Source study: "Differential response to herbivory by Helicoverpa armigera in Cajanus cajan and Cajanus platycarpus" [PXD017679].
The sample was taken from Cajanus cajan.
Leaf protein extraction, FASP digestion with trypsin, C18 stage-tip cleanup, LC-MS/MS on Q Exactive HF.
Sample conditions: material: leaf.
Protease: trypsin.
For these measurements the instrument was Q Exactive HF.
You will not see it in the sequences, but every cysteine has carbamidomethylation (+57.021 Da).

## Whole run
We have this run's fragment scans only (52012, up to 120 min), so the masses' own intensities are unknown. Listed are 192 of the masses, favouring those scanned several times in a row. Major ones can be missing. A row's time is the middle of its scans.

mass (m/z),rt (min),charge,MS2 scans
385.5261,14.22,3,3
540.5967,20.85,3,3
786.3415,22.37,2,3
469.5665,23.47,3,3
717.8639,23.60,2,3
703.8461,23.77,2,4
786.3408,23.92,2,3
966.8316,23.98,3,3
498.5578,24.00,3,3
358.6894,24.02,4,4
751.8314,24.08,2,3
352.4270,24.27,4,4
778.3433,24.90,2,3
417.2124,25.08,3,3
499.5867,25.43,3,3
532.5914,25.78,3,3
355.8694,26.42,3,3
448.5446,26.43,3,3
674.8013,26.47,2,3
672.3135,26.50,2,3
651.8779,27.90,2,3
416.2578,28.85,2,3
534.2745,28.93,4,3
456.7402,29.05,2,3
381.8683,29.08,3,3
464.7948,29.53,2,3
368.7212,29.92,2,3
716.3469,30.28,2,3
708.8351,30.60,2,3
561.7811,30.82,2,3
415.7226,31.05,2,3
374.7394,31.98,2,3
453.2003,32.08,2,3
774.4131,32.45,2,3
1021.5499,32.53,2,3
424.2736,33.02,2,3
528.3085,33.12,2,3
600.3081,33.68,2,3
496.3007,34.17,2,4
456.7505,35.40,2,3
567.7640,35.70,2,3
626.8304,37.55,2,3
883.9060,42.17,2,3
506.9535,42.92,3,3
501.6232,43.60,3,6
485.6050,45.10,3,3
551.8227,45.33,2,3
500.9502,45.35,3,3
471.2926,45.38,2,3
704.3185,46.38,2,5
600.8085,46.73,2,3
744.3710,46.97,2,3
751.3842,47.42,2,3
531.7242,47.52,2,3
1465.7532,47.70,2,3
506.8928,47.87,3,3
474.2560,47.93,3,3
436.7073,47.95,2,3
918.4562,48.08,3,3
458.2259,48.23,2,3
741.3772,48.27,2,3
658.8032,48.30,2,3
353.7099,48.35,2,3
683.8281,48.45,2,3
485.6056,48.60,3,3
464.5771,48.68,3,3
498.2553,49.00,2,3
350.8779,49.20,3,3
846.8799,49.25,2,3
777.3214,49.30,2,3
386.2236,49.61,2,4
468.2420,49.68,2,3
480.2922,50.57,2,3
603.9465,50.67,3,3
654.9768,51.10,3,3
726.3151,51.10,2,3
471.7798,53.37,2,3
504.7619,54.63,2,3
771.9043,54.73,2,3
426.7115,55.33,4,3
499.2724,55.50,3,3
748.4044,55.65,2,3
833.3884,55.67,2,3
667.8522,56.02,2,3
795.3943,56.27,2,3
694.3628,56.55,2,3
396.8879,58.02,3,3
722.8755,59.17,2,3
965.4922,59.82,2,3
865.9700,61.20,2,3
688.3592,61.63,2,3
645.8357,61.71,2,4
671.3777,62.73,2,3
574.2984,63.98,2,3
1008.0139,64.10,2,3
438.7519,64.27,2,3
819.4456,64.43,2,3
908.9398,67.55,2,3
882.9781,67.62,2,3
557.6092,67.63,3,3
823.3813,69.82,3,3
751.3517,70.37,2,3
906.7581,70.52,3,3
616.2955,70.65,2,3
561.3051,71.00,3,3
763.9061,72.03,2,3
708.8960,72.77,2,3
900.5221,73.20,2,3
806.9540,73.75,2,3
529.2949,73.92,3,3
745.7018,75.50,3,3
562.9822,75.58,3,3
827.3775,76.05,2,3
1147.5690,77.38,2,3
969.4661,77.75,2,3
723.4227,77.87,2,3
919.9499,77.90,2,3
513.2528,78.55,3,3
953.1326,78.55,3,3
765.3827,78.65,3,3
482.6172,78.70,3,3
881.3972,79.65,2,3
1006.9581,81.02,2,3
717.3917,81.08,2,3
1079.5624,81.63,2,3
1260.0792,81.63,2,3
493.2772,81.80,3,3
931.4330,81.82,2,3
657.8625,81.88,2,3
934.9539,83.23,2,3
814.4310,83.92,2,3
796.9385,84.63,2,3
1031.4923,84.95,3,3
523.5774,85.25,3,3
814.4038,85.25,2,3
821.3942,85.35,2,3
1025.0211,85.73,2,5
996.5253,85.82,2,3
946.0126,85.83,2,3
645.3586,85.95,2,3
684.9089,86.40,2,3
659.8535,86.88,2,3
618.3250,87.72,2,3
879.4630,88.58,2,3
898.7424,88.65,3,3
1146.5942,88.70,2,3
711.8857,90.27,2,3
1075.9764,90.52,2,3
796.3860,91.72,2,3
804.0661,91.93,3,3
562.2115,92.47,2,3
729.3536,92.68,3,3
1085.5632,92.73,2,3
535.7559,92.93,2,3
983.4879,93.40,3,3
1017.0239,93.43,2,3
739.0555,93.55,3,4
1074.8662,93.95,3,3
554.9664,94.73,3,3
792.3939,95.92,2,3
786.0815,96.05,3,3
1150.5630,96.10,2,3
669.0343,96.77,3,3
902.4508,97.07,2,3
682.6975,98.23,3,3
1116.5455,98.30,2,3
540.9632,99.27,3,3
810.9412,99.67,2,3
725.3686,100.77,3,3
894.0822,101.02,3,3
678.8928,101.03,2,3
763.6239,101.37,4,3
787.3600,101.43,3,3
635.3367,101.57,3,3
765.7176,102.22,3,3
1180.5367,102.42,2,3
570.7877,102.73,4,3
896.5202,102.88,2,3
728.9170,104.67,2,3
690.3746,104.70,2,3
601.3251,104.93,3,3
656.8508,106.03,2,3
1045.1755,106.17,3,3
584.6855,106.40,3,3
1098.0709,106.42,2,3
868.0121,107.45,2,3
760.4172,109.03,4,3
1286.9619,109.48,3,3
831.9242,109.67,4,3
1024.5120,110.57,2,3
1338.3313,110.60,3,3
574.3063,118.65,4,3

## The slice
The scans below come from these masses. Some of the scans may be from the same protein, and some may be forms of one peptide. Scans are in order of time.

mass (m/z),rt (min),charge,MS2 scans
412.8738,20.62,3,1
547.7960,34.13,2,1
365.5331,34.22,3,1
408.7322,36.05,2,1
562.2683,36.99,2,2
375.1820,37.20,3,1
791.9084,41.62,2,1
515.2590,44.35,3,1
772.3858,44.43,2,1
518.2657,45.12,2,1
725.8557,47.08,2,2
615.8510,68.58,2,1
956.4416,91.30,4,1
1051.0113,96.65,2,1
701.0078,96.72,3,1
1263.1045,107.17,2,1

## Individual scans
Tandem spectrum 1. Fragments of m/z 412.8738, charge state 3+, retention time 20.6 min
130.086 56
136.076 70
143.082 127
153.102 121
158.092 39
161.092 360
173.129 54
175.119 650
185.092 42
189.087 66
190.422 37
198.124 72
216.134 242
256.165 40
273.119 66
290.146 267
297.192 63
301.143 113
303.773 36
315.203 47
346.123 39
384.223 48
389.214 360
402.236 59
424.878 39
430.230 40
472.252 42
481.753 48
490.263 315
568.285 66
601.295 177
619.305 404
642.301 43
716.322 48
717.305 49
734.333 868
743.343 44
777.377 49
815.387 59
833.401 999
Annotated peaks:
175.119 y1 +R
290.146 y2 +D
389.214 y3 +V
490.263 y4 +T
619.305 y5 +E
734.333 y6 +D
833.401 y7 +V
568.285 y10 2+ +SSK
189.087 b2 +TS
158.092 y1-NH3
273.119 y2-NH3
472.252 y4-H2O
601.295 y5-H2O
716.322 y6-H2O
717.305 y6-NH3
815.387 y7-H2O
301.143 b6-NH3 2+
161.092 a2
198.124 SK-H2O internal
216.134 SK internal
297.192 SKV-H2O internal
315.203 SKV internal
346.123 DET internal
402.236 SSKV internal
430.230 SKVD internal
Putative peptide: TSSKVDETVDR, 99%

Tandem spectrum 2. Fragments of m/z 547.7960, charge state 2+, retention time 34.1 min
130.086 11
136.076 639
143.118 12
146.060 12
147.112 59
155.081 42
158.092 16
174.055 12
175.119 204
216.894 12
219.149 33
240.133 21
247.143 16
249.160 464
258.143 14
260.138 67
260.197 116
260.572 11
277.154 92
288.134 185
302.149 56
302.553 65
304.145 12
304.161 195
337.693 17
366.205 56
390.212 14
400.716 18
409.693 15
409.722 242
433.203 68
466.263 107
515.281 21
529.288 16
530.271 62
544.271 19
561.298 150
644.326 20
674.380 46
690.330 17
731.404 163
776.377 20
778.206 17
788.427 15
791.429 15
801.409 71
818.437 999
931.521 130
Annotated peaks:
175.119 y1 +R
304.161 y2 +E
433.203 y3 +E
561.298 y4 +K
674.380 y5 +L
337.693 y5 2+
731.404 y6 +G
366.205 y6 2+
818.437 y7 +S
409.722 y7 2+
931.521 y8 +L
466.263 y8 2+
277.154 b2 +YL
791.429 b7
158.092 y1-NH3
544.271 y4-NH3
801.409 y7-NH3
400.716 y7-H2O 2+
249.160 a2
240.133 KE-H2O internal
258.143 KE internal
136.076 imm(Y)
Putative peptide: YLSGLKEER, 99%

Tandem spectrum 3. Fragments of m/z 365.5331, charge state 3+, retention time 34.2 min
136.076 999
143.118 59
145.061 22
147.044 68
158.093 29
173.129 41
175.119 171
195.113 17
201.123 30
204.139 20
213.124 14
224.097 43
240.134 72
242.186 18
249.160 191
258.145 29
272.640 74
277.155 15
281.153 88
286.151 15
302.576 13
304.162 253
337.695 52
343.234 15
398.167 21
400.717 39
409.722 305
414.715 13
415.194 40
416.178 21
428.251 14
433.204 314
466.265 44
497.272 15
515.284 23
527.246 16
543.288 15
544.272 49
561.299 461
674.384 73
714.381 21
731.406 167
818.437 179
The same neutral mass as scan 2, at another charge and at about the same time. Shared peaks include scan 2's y3, y4, y5, y5 2+, y6, y7, y7 2+ and y8 2+.
Annotated peaks:
175.119 y1 +R
304.162 y2 +E
433.204 y3 +E
561.299 y4 +K
281.153 y4 2+
674.384 y5 +L
337.695 y5 2+
731.406 y6 +G
818.437 y7 +S
409.722 y7 2+
466.265 y8 2+ +L
277.155 b2 +YL
158.093 y1-NH3
286.151 y2-H2O
415.194 y3-H2O
416.178 y3-NH3
543.288 y4-H2O
544.272 y4-NH3
272.640 y4-NH3 2+
714.381 y6-NH3
400.717 y7-H2O 2+
249.160 a2
145.061 SG internal
173.129 LS-CO internal
201.123 LS internal
240.134 KE-H2O internal
242.186 LK internal
258.145 KE internal
428.251 GLKE internal
136.076 imm(Y)
Putative peptide: YLSGLKEER, 99%

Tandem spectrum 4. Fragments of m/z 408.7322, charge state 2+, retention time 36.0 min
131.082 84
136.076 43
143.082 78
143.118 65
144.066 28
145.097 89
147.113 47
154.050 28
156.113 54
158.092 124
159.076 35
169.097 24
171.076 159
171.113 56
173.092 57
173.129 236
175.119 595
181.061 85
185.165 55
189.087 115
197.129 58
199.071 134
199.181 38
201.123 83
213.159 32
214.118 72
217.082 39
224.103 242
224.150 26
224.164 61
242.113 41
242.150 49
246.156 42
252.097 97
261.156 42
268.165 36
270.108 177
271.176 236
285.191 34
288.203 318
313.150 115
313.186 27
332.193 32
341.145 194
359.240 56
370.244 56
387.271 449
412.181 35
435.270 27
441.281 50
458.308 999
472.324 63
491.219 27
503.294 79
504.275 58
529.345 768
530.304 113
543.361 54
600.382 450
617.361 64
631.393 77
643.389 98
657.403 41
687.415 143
Annotated peaks:
175.119 y1 +R
288.203 y2 +L
387.271 y3 +V
458.308 y4 +A
529.345 y5 +A
600.382 y6 +A
687.415 y7 +S
217.082 b2 +ES
158.092 y1-NH3
271.176 y2-NH3
370.244 y3-NH3
441.281 y4-NH3
199.071 b2-H2O
270.108 b3-H2O
341.145 b4-H2O
412.181 b5-H2O
189.087 a2
131.082 SA-CO internal
143.082 AA internal
143.118 AV-CO internal
159.076 SA internal
171.113 AV internal
185.165 VL-CO internal
213.159 VL internal
214.118 AAA internal
242.150 AAV internal
313.186 AAAV internal
Putative peptide: ESAAAVLR, 99%

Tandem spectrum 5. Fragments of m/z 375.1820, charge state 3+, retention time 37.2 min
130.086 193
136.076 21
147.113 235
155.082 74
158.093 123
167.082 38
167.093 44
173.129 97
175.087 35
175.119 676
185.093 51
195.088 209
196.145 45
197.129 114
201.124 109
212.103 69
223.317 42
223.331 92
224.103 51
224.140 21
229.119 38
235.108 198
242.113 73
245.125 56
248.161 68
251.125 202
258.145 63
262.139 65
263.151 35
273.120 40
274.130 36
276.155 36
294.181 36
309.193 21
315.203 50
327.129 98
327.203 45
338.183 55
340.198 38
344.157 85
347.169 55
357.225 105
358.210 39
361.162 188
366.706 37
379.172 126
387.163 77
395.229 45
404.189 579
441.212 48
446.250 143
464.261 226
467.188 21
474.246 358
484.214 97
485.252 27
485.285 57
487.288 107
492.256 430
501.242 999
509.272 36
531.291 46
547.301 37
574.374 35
Annotated peaks:
175.119 y1 +R
347.169 y3 +GD
404.189 y4 +G
501.242 y5 +P
251.125 y5 2+
195.088 b2 +HG
379.172 b4 +PS
492.256 b5 +L
158.093 y1-NH3
273.120 y2-NH3
387.163 y4-NH3
484.214 y5-NH3
274.130 b3-H2O
361.162 b4-H2O
474.246 b5-H2O
167.093 a2
464.261 a5
155.082 GP internal
167.082 PS-H2O internal
173.129 SL-CO internal
185.093 PS internal
201.124 SL internal
212.103 PGG internal
224.103 GPS-H2O internal
242.113 GPS internal
327.129 PGGD internal
Putative peptide: HGPSLMPGGDR, 99%

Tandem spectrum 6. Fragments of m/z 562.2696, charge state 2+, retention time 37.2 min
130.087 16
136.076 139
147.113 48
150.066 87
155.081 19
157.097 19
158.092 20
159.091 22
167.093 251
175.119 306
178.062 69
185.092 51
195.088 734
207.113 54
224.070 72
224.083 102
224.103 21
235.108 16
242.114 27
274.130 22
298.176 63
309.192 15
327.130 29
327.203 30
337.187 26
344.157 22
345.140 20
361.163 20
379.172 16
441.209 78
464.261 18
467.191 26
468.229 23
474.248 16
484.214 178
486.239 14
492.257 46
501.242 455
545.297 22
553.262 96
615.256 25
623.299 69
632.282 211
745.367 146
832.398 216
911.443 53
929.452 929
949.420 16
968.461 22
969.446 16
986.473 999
Same neutral mass as scan 5, in a different charge state and at about the same time. Recurring here: that scan's b2, b4, b5, y1 and y5.
Annotated peaks:
175.119 y1 +R
501.242 y5
632.282 y6 +M
745.367 y7 +L
832.398 y8 +S
929.452 y9 +P
986.473 y10 +G
195.088 b2 +HG
379.172 b4 +PS
492.257 b5 +L
623.299 b6 +M
949.420 b10
158.092 y1-NH3
484.214 y5-NH3
615.256 y6-NH3
911.443 y9-H2O
968.461 y10-H2O
969.446 y10-NH3
274.130 b3-H2O
361.163 b4-H2O
474.248 b5-H2O
167.093 a2
464.261 a5
553.262 precursor-H2O 2+
155.081 GP internal
157.097 PS-CO internal
185.092 PS internal
224.103 GPS-H2O internal
242.114 GPS internal
298.176 PSL internal
327.130 PGGD internal
Putative peptide: HGPSLMPGGDR, 99%

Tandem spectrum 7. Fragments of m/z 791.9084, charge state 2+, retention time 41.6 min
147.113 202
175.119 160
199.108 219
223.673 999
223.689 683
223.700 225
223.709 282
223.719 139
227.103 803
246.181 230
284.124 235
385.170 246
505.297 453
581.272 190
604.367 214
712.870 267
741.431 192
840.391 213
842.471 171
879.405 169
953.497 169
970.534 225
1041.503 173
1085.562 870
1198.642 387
Annotated peaks:
147.113 y1 +K
246.181 y2 +V
505.297 y5 +STA
604.367 y6 +V
741.431 y7 +H
842.471 y8 +T
970.534 y9 +Q
1085.562 y10 +D
1198.642 y11 +I
712.870 y13 2+ +PE
385.170 b4
953.497 y9-NH3
199.108 PE-CO internal
227.103 PE internal
284.124 GPE internal
Putative peptide: TGPEIDQTHVSTAVK, 99%

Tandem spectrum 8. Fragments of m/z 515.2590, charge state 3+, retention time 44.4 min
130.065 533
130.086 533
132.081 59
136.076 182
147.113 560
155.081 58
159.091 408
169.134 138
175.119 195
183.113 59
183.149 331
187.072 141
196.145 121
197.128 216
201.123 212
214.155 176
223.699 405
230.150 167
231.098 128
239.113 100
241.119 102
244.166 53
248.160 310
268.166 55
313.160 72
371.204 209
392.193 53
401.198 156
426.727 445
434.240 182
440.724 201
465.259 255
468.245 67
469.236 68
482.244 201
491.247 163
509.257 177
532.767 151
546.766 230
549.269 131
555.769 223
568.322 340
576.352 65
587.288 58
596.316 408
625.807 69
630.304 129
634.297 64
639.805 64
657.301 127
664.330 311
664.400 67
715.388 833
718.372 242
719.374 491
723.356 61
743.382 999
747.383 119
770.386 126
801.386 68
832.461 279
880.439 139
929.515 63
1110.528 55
Annotated peaks:
147.113 y1 +K
248.160 y2 +T
434.240 y3 +W
664.330 y5 +TE
801.386 y6 +H
401.198 y6 2+
587.288 y10 2+
371.204 b3 +VDR
596.316 b6 +PGA
743.382 b7 +F
880.439 b8 +H
440.724 b8 2+
491.247 b9 2+ +T
1110.528 b10 +E
555.769 b10 2+
130.086 y1-NH3
230.150 y2-H2O
392.193 y6-H2O 2+
482.244 b9-H2O 2+
546.766 b10-H2O 2+
639.805 b11-H2O 2+
568.322 a6
715.388 a7
509.257 precursor-H2O 3+
155.081 PG internal
231.098 TE internal
239.113 HT internal
159.091 imm(W)
Putative peptide: VDRPGAFHTEWTK, 99%

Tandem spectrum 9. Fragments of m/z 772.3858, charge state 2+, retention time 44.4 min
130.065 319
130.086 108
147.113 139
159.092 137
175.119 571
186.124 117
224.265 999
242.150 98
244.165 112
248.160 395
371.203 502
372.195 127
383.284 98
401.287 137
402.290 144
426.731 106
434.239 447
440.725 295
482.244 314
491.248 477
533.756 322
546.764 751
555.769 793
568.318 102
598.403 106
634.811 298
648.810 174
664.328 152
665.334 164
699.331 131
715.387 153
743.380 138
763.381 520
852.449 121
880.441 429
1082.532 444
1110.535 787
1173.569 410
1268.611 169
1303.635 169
Same neutral mass as scan 8, in a different charge state and at about the same time. Recurring here: scan 8's b8 2+, b9 2+, b10, b10 2+, y1, y2, y3 and y5.
Annotated peaks:
147.113 y1 +K
248.160 y2 +T
434.239 y3 +W
664.328 y5 +TE
1173.569 y10
665.334 y11 2+ +R
371.203 b3 +VDR
743.380 b7
372.195 b7 2+
880.441 b8 +H
440.725 b8 2+
491.248 b9 2+ +T
1110.535 b10 +E
555.769 b10 2+
648.810 b11 2+ +W
699.331 b12 2+ +T
130.086 y1-NH3
482.244 b9-H2O 2+
546.764 b10-H2O 2+
715.387 a7
852.449 a8
1082.532 a10
763.381 precursor-H2O 2+
159.092 imm(W)
Putative peptide: VDRPGAFHTEWTK, 99%

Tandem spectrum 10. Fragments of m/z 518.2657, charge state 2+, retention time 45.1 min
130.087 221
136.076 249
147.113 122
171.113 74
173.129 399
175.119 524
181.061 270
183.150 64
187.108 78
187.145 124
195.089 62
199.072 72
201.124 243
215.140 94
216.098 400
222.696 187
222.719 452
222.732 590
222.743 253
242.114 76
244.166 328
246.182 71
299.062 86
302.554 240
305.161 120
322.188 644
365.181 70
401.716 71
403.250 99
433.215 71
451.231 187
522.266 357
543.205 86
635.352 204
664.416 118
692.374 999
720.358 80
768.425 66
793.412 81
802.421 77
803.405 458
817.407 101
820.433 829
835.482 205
Annotated peaks:
175.119 y1 +R
322.188 y2 +F
451.231 y3 +E
522.266 y4 +A
635.352 y5 +L
692.374 y6 +G
820.433 y7 +Q
216.098 b2 +SQ
305.161 y2-NH3
802.421 y7-H2O
803.405 y7-NH3
401.716 y7-H2O 2+
199.072 b2-NH3
171.113 GL internal
Putative peptide: SQQGLAEFR, 99%

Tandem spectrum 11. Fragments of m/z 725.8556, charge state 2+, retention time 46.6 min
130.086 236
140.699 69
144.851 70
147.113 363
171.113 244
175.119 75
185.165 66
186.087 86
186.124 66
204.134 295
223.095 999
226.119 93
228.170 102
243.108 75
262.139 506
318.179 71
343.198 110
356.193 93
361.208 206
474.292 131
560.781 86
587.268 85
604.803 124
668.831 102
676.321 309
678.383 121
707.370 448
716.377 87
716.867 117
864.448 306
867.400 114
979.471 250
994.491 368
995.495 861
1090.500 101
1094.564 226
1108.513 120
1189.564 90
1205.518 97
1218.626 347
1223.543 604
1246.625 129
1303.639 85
Annotated peaks:
147.113 y1 +K
262.139 y2 +D
361.208 y3 +V
474.292 y4 +L
678.383 y6 +GF
864.448 y8 +GE
979.471 y9 +D
1108.513 y10 +E
1223.543 y11 +D
676.321 y12 2+ +K
228.170 b2 +VK
343.198 b3 +D
587.268 b5 +ED
1090.500 b10
1189.564 b11 +V
130.086 y1-NH3
318.179 GFL internal
Putative peptide: VKDEDGEGFLVDK, 99%

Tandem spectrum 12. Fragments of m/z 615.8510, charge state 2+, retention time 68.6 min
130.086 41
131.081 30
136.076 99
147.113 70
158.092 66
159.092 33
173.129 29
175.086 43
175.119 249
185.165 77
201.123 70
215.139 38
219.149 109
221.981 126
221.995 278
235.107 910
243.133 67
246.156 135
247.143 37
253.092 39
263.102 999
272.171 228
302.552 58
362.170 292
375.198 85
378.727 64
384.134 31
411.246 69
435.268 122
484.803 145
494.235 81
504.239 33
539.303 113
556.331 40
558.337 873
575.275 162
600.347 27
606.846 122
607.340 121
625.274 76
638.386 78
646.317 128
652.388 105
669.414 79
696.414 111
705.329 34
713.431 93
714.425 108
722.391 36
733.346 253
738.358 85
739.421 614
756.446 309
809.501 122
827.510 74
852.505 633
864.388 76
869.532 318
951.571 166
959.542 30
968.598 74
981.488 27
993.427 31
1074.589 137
Annotated peaks:
175.119 y1 +R
272.171 y2 +P
556.331 y4 +QR
669.414 y5 +L
756.446 y6 +S
378.727 y6 2+
869.532 y7 +L
435.268 y7 2+
968.598 y8 +V
484.803 y8 2+
558.337 y9 2+ +F
263.102 b2 +DF
362.170 b3 +V
158.092 y1-NH3
411.246 y3-NH3
539.303 y4-NH3
652.388 y5-NH3
739.421 y6-NH3
852.505 y7-NH3
951.571 y8-NH3
235.107 a2
606.846 precursor-H2O 2+
607.340 precursor-NH3 2+
173.129 LS-CO internal
201.123 LS internal
219.149 FV-CO internal
247.143 FV internal
Putative peptide: DFVLSLQRPR, 99%

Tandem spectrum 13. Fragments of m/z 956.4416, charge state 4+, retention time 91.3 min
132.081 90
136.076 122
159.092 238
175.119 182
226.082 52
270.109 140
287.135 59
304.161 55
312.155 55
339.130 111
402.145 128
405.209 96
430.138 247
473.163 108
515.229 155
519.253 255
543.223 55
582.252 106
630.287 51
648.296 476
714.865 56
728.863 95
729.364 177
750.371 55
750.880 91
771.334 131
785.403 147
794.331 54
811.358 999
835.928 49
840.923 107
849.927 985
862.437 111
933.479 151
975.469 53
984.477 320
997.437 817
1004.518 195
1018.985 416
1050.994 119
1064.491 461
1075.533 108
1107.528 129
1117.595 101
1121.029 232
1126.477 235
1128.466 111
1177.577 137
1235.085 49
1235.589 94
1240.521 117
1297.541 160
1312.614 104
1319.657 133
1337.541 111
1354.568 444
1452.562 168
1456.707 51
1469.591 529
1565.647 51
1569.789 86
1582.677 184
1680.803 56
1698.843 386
Annotated peaks:
175.119 y1 +R
304.161 y2 +E
405.209 y3 +T
519.253 y4 +N
648.296 y5 +E
811.358 y6 +Y
997.437 y7 +W
1126.477 y8 +E
1240.521 y9 +N
1297.541 y10 +G
1354.568 y11 +G
1469.591 y12 +D
1582.677 y13 +I
862.437 b9
933.479 b10 +A
1004.518 b11 +A
1117.595 b12 +L
1319.657 b14 +SD
1456.707 b15 +H
728.863 b15 2+
1569.789 b16 +L
785.403 b16 2+
1698.843 b17 +E
849.927 b17 2+
984.477 b20 2+ +PGD
1064.491 b21 2+ +C
1121.029 b22 2+ +I
1177.577 b23 2+ +I
1235.085 b24 2+ +D
287.135 y2-NH3
794.331 y6-NH3
1337.541 y11-NH3
1452.562 y12-NH3
1565.647 y13-NH3
840.923 b17-H2O 2+
975.469 b20-H2O 2+
270.109 PGD internal
312.155 PVD internal
430.138 PGDC internal
543.223 PGDCI internal
136.076 imm(Y)
159.092 imm(W)
1235.589 b24 2+ iso1
Putative peptide: AGAPVDHTIAALSDHLEPGDCIIDGGNEWYENTER, 99%

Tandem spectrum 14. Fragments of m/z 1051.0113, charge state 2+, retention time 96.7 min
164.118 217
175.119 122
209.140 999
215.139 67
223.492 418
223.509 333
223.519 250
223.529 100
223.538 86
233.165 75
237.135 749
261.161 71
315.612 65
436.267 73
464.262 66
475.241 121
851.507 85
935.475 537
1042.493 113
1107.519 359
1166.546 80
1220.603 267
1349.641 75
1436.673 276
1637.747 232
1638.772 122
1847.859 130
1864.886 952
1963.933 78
Annotated peaks:
175.119 y1 +R
475.241 y3 +WN
935.475 y7
1107.519 y9 +GD
1220.603 y10 +I
1349.641 y11 +E
1436.673 y12 +S
1637.747 y14 +SN
1864.886 y17 +GGL
1963.933 y18 +V
237.135 b2 +HV
464.262 b5 +GGL
1166.546 b12
1847.859 y17-NH3
209.140 a2
436.267 a5
1042.493 precursor-NH3 2+
233.165 IF-CO internal
261.161 IF internal
Putative peptide: HVGGLSNSEIGDIFAEWNR, 99%

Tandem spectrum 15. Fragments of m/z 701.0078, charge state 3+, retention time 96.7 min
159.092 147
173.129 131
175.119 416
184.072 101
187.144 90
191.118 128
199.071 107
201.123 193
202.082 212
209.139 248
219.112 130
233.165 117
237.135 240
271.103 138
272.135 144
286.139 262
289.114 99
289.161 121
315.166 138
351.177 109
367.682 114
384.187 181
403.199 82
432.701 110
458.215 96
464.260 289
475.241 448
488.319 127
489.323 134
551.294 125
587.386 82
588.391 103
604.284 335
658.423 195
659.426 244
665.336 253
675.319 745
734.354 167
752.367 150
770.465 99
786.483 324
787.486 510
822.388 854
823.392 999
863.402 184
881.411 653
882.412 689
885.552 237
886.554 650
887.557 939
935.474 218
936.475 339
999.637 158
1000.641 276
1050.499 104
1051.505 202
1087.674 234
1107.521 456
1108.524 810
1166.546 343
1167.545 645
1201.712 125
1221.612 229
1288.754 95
The same neutral mass as scan 14, in a different charge state and at about the same time. The peaks in common include that scan's b2, b5, b12, y1, y3, y7 and y9.
Annotated peaks:
175.119 y1 +R
289.161 y2 +N
475.241 y3 +W
604.284 y4 +E
675.319 y5 +A
822.388 y6 +F
935.474 y7 +I
1050.499 y8 +D
1107.521 y9 +G
237.135 b2 +HV
351.177 b4 +GG
464.260 b5 +L
551.294 b6 +S
665.336 b7 +N
752.367 b8 +S
881.411 b9 +E
1166.546 b12 +IGD
272.135 y2-NH3
458.215 y3-NH3
734.354 b8-H2O
367.682 b8-H2O 2+
863.402 b9-H2O
209.139 a2
173.129 LS-CO internal
184.072 SN-H2O internal
191.118 FA-CO internal
201.123 LS internal
202.082 SN internal
219.112 FA internal
271.103 SNS-H2O internal
286.139 IGD internal
289.114 SNS internal
315.166 LSN internal
159.092 imm(W)
882.412 b9 iso1
Putative peptide: HVGGLSNSEIGDIFAEWNR, 99%

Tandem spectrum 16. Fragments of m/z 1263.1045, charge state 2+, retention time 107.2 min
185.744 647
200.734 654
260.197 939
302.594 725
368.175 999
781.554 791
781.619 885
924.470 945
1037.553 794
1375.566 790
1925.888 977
Annotated peaks:
260.197 y2 +LK
924.470 y8
1037.553 y9 +I
368.175 b3 +MVH
Putative peptide: MVHNGIEYGDMQLISEAYDVLK, 60%

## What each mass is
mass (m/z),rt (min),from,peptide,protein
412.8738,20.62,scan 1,TSSKVDETVDR,"phosphogluconate dehydrogenase (NADP(+)-dependent, decarboxylating) (A0A151SV42)"
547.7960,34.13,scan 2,YLSGLKEER,"phosphogluconate dehydrogenase (NADP(+)-dependent, decarboxylating) (A0A151SV42)"
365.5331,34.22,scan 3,YLSGLKEER,"phosphogluconate dehydrogenase (NADP(+)-dependent, decarboxylating) (A0A151SV42)"
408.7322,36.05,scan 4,ESAAAVLR,"phosphogluconate dehydrogenase (NADP(+)-dependent, decarboxylating) (A0A151SV42)"
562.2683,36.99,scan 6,HGPSLMPGGDR,"phosphogluconate dehydrogenase (NADP(+)-dependent, decarboxylating) (A0A151SV42)"
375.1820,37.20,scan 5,HGPSLMPGGDR,"phosphogluconate dehydrogenase (NADP(+)-dependent, decarboxylating) (A0A151SV42)"
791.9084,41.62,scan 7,TGPEIDQTHVSTAVK,Receptor-like protein kinase HERK 1 (A0A151SUX0)
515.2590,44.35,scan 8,VDRPGAFHTEWTK,"phosphogluconate dehydrogenase (NADP(+)-dependent, decarboxylating) (A0A151SV42)"
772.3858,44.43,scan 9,VDRPGAFHTEWTK,"phosphogluconate dehydrogenase (NADP(+)-dependent, decarboxylating) (A0A151SV42)"
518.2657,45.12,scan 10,SQQGLAEFR,Receptor-like protein kinase HERK 1 (A0A151SUX0)
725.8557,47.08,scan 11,VKDEDGEGFLVDK,"phosphogluconate dehydrogenase (NADP(+)-dependent, decarboxylating) (A0A151SV42)"
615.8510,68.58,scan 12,DFVLSLQRPR,"phosphogluconate dehydrogenase (NADP(+)-dependent, decarboxylating) (A0A151SV42)"
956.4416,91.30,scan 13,AGAPVDHTIAALSDHLEPGDCIIDGGNEWYENTER,"phosphogluconate dehydrogenase (NADP(+)-dependent, decarboxylating) (A0A151SV42)"
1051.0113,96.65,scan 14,HVGGLSNSEIGDIFAEWNR,"phosphogluconate dehydrogenase (NADP(+)-dependent, decarboxylating) (A0A151SV42)"
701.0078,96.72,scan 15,HVGGLSNSEIGDIFAEWNR,"phosphogluconate dehydrogenase (NADP(+)-dependent, decarboxylating) (A0A151SV42)"
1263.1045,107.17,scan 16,MVHNGIEYGDMQLISEAYDVLK (uncertain),"phosphogluconate dehydrogenase (NADP(+)-dependent, decarboxylating) (A0A151SV42), if the peptide is right"

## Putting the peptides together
- Scans 1, 2, 3, 4, 5, 6, 8, 9, 11, 12, 13, 14 and 15: 9 peptides of phosphogluconate dehydrogenase (NADP(+)-dependent, decarboxylating) (KK1_014089, A0A151SV42). These scans cover residues 38-48, 65-74, 82-116, 142-152, 211-229, 246-258, 294-310 and 380-392 of its 402 residues. Scan 16 may belong here too.
- Scans 7 and 10: 2 peptides of Receptor-like protein kinase HERK 1 (KK1_014008, A0A151SUX0). These scans cover residues 531-539 and 645-659 of its 839 residues.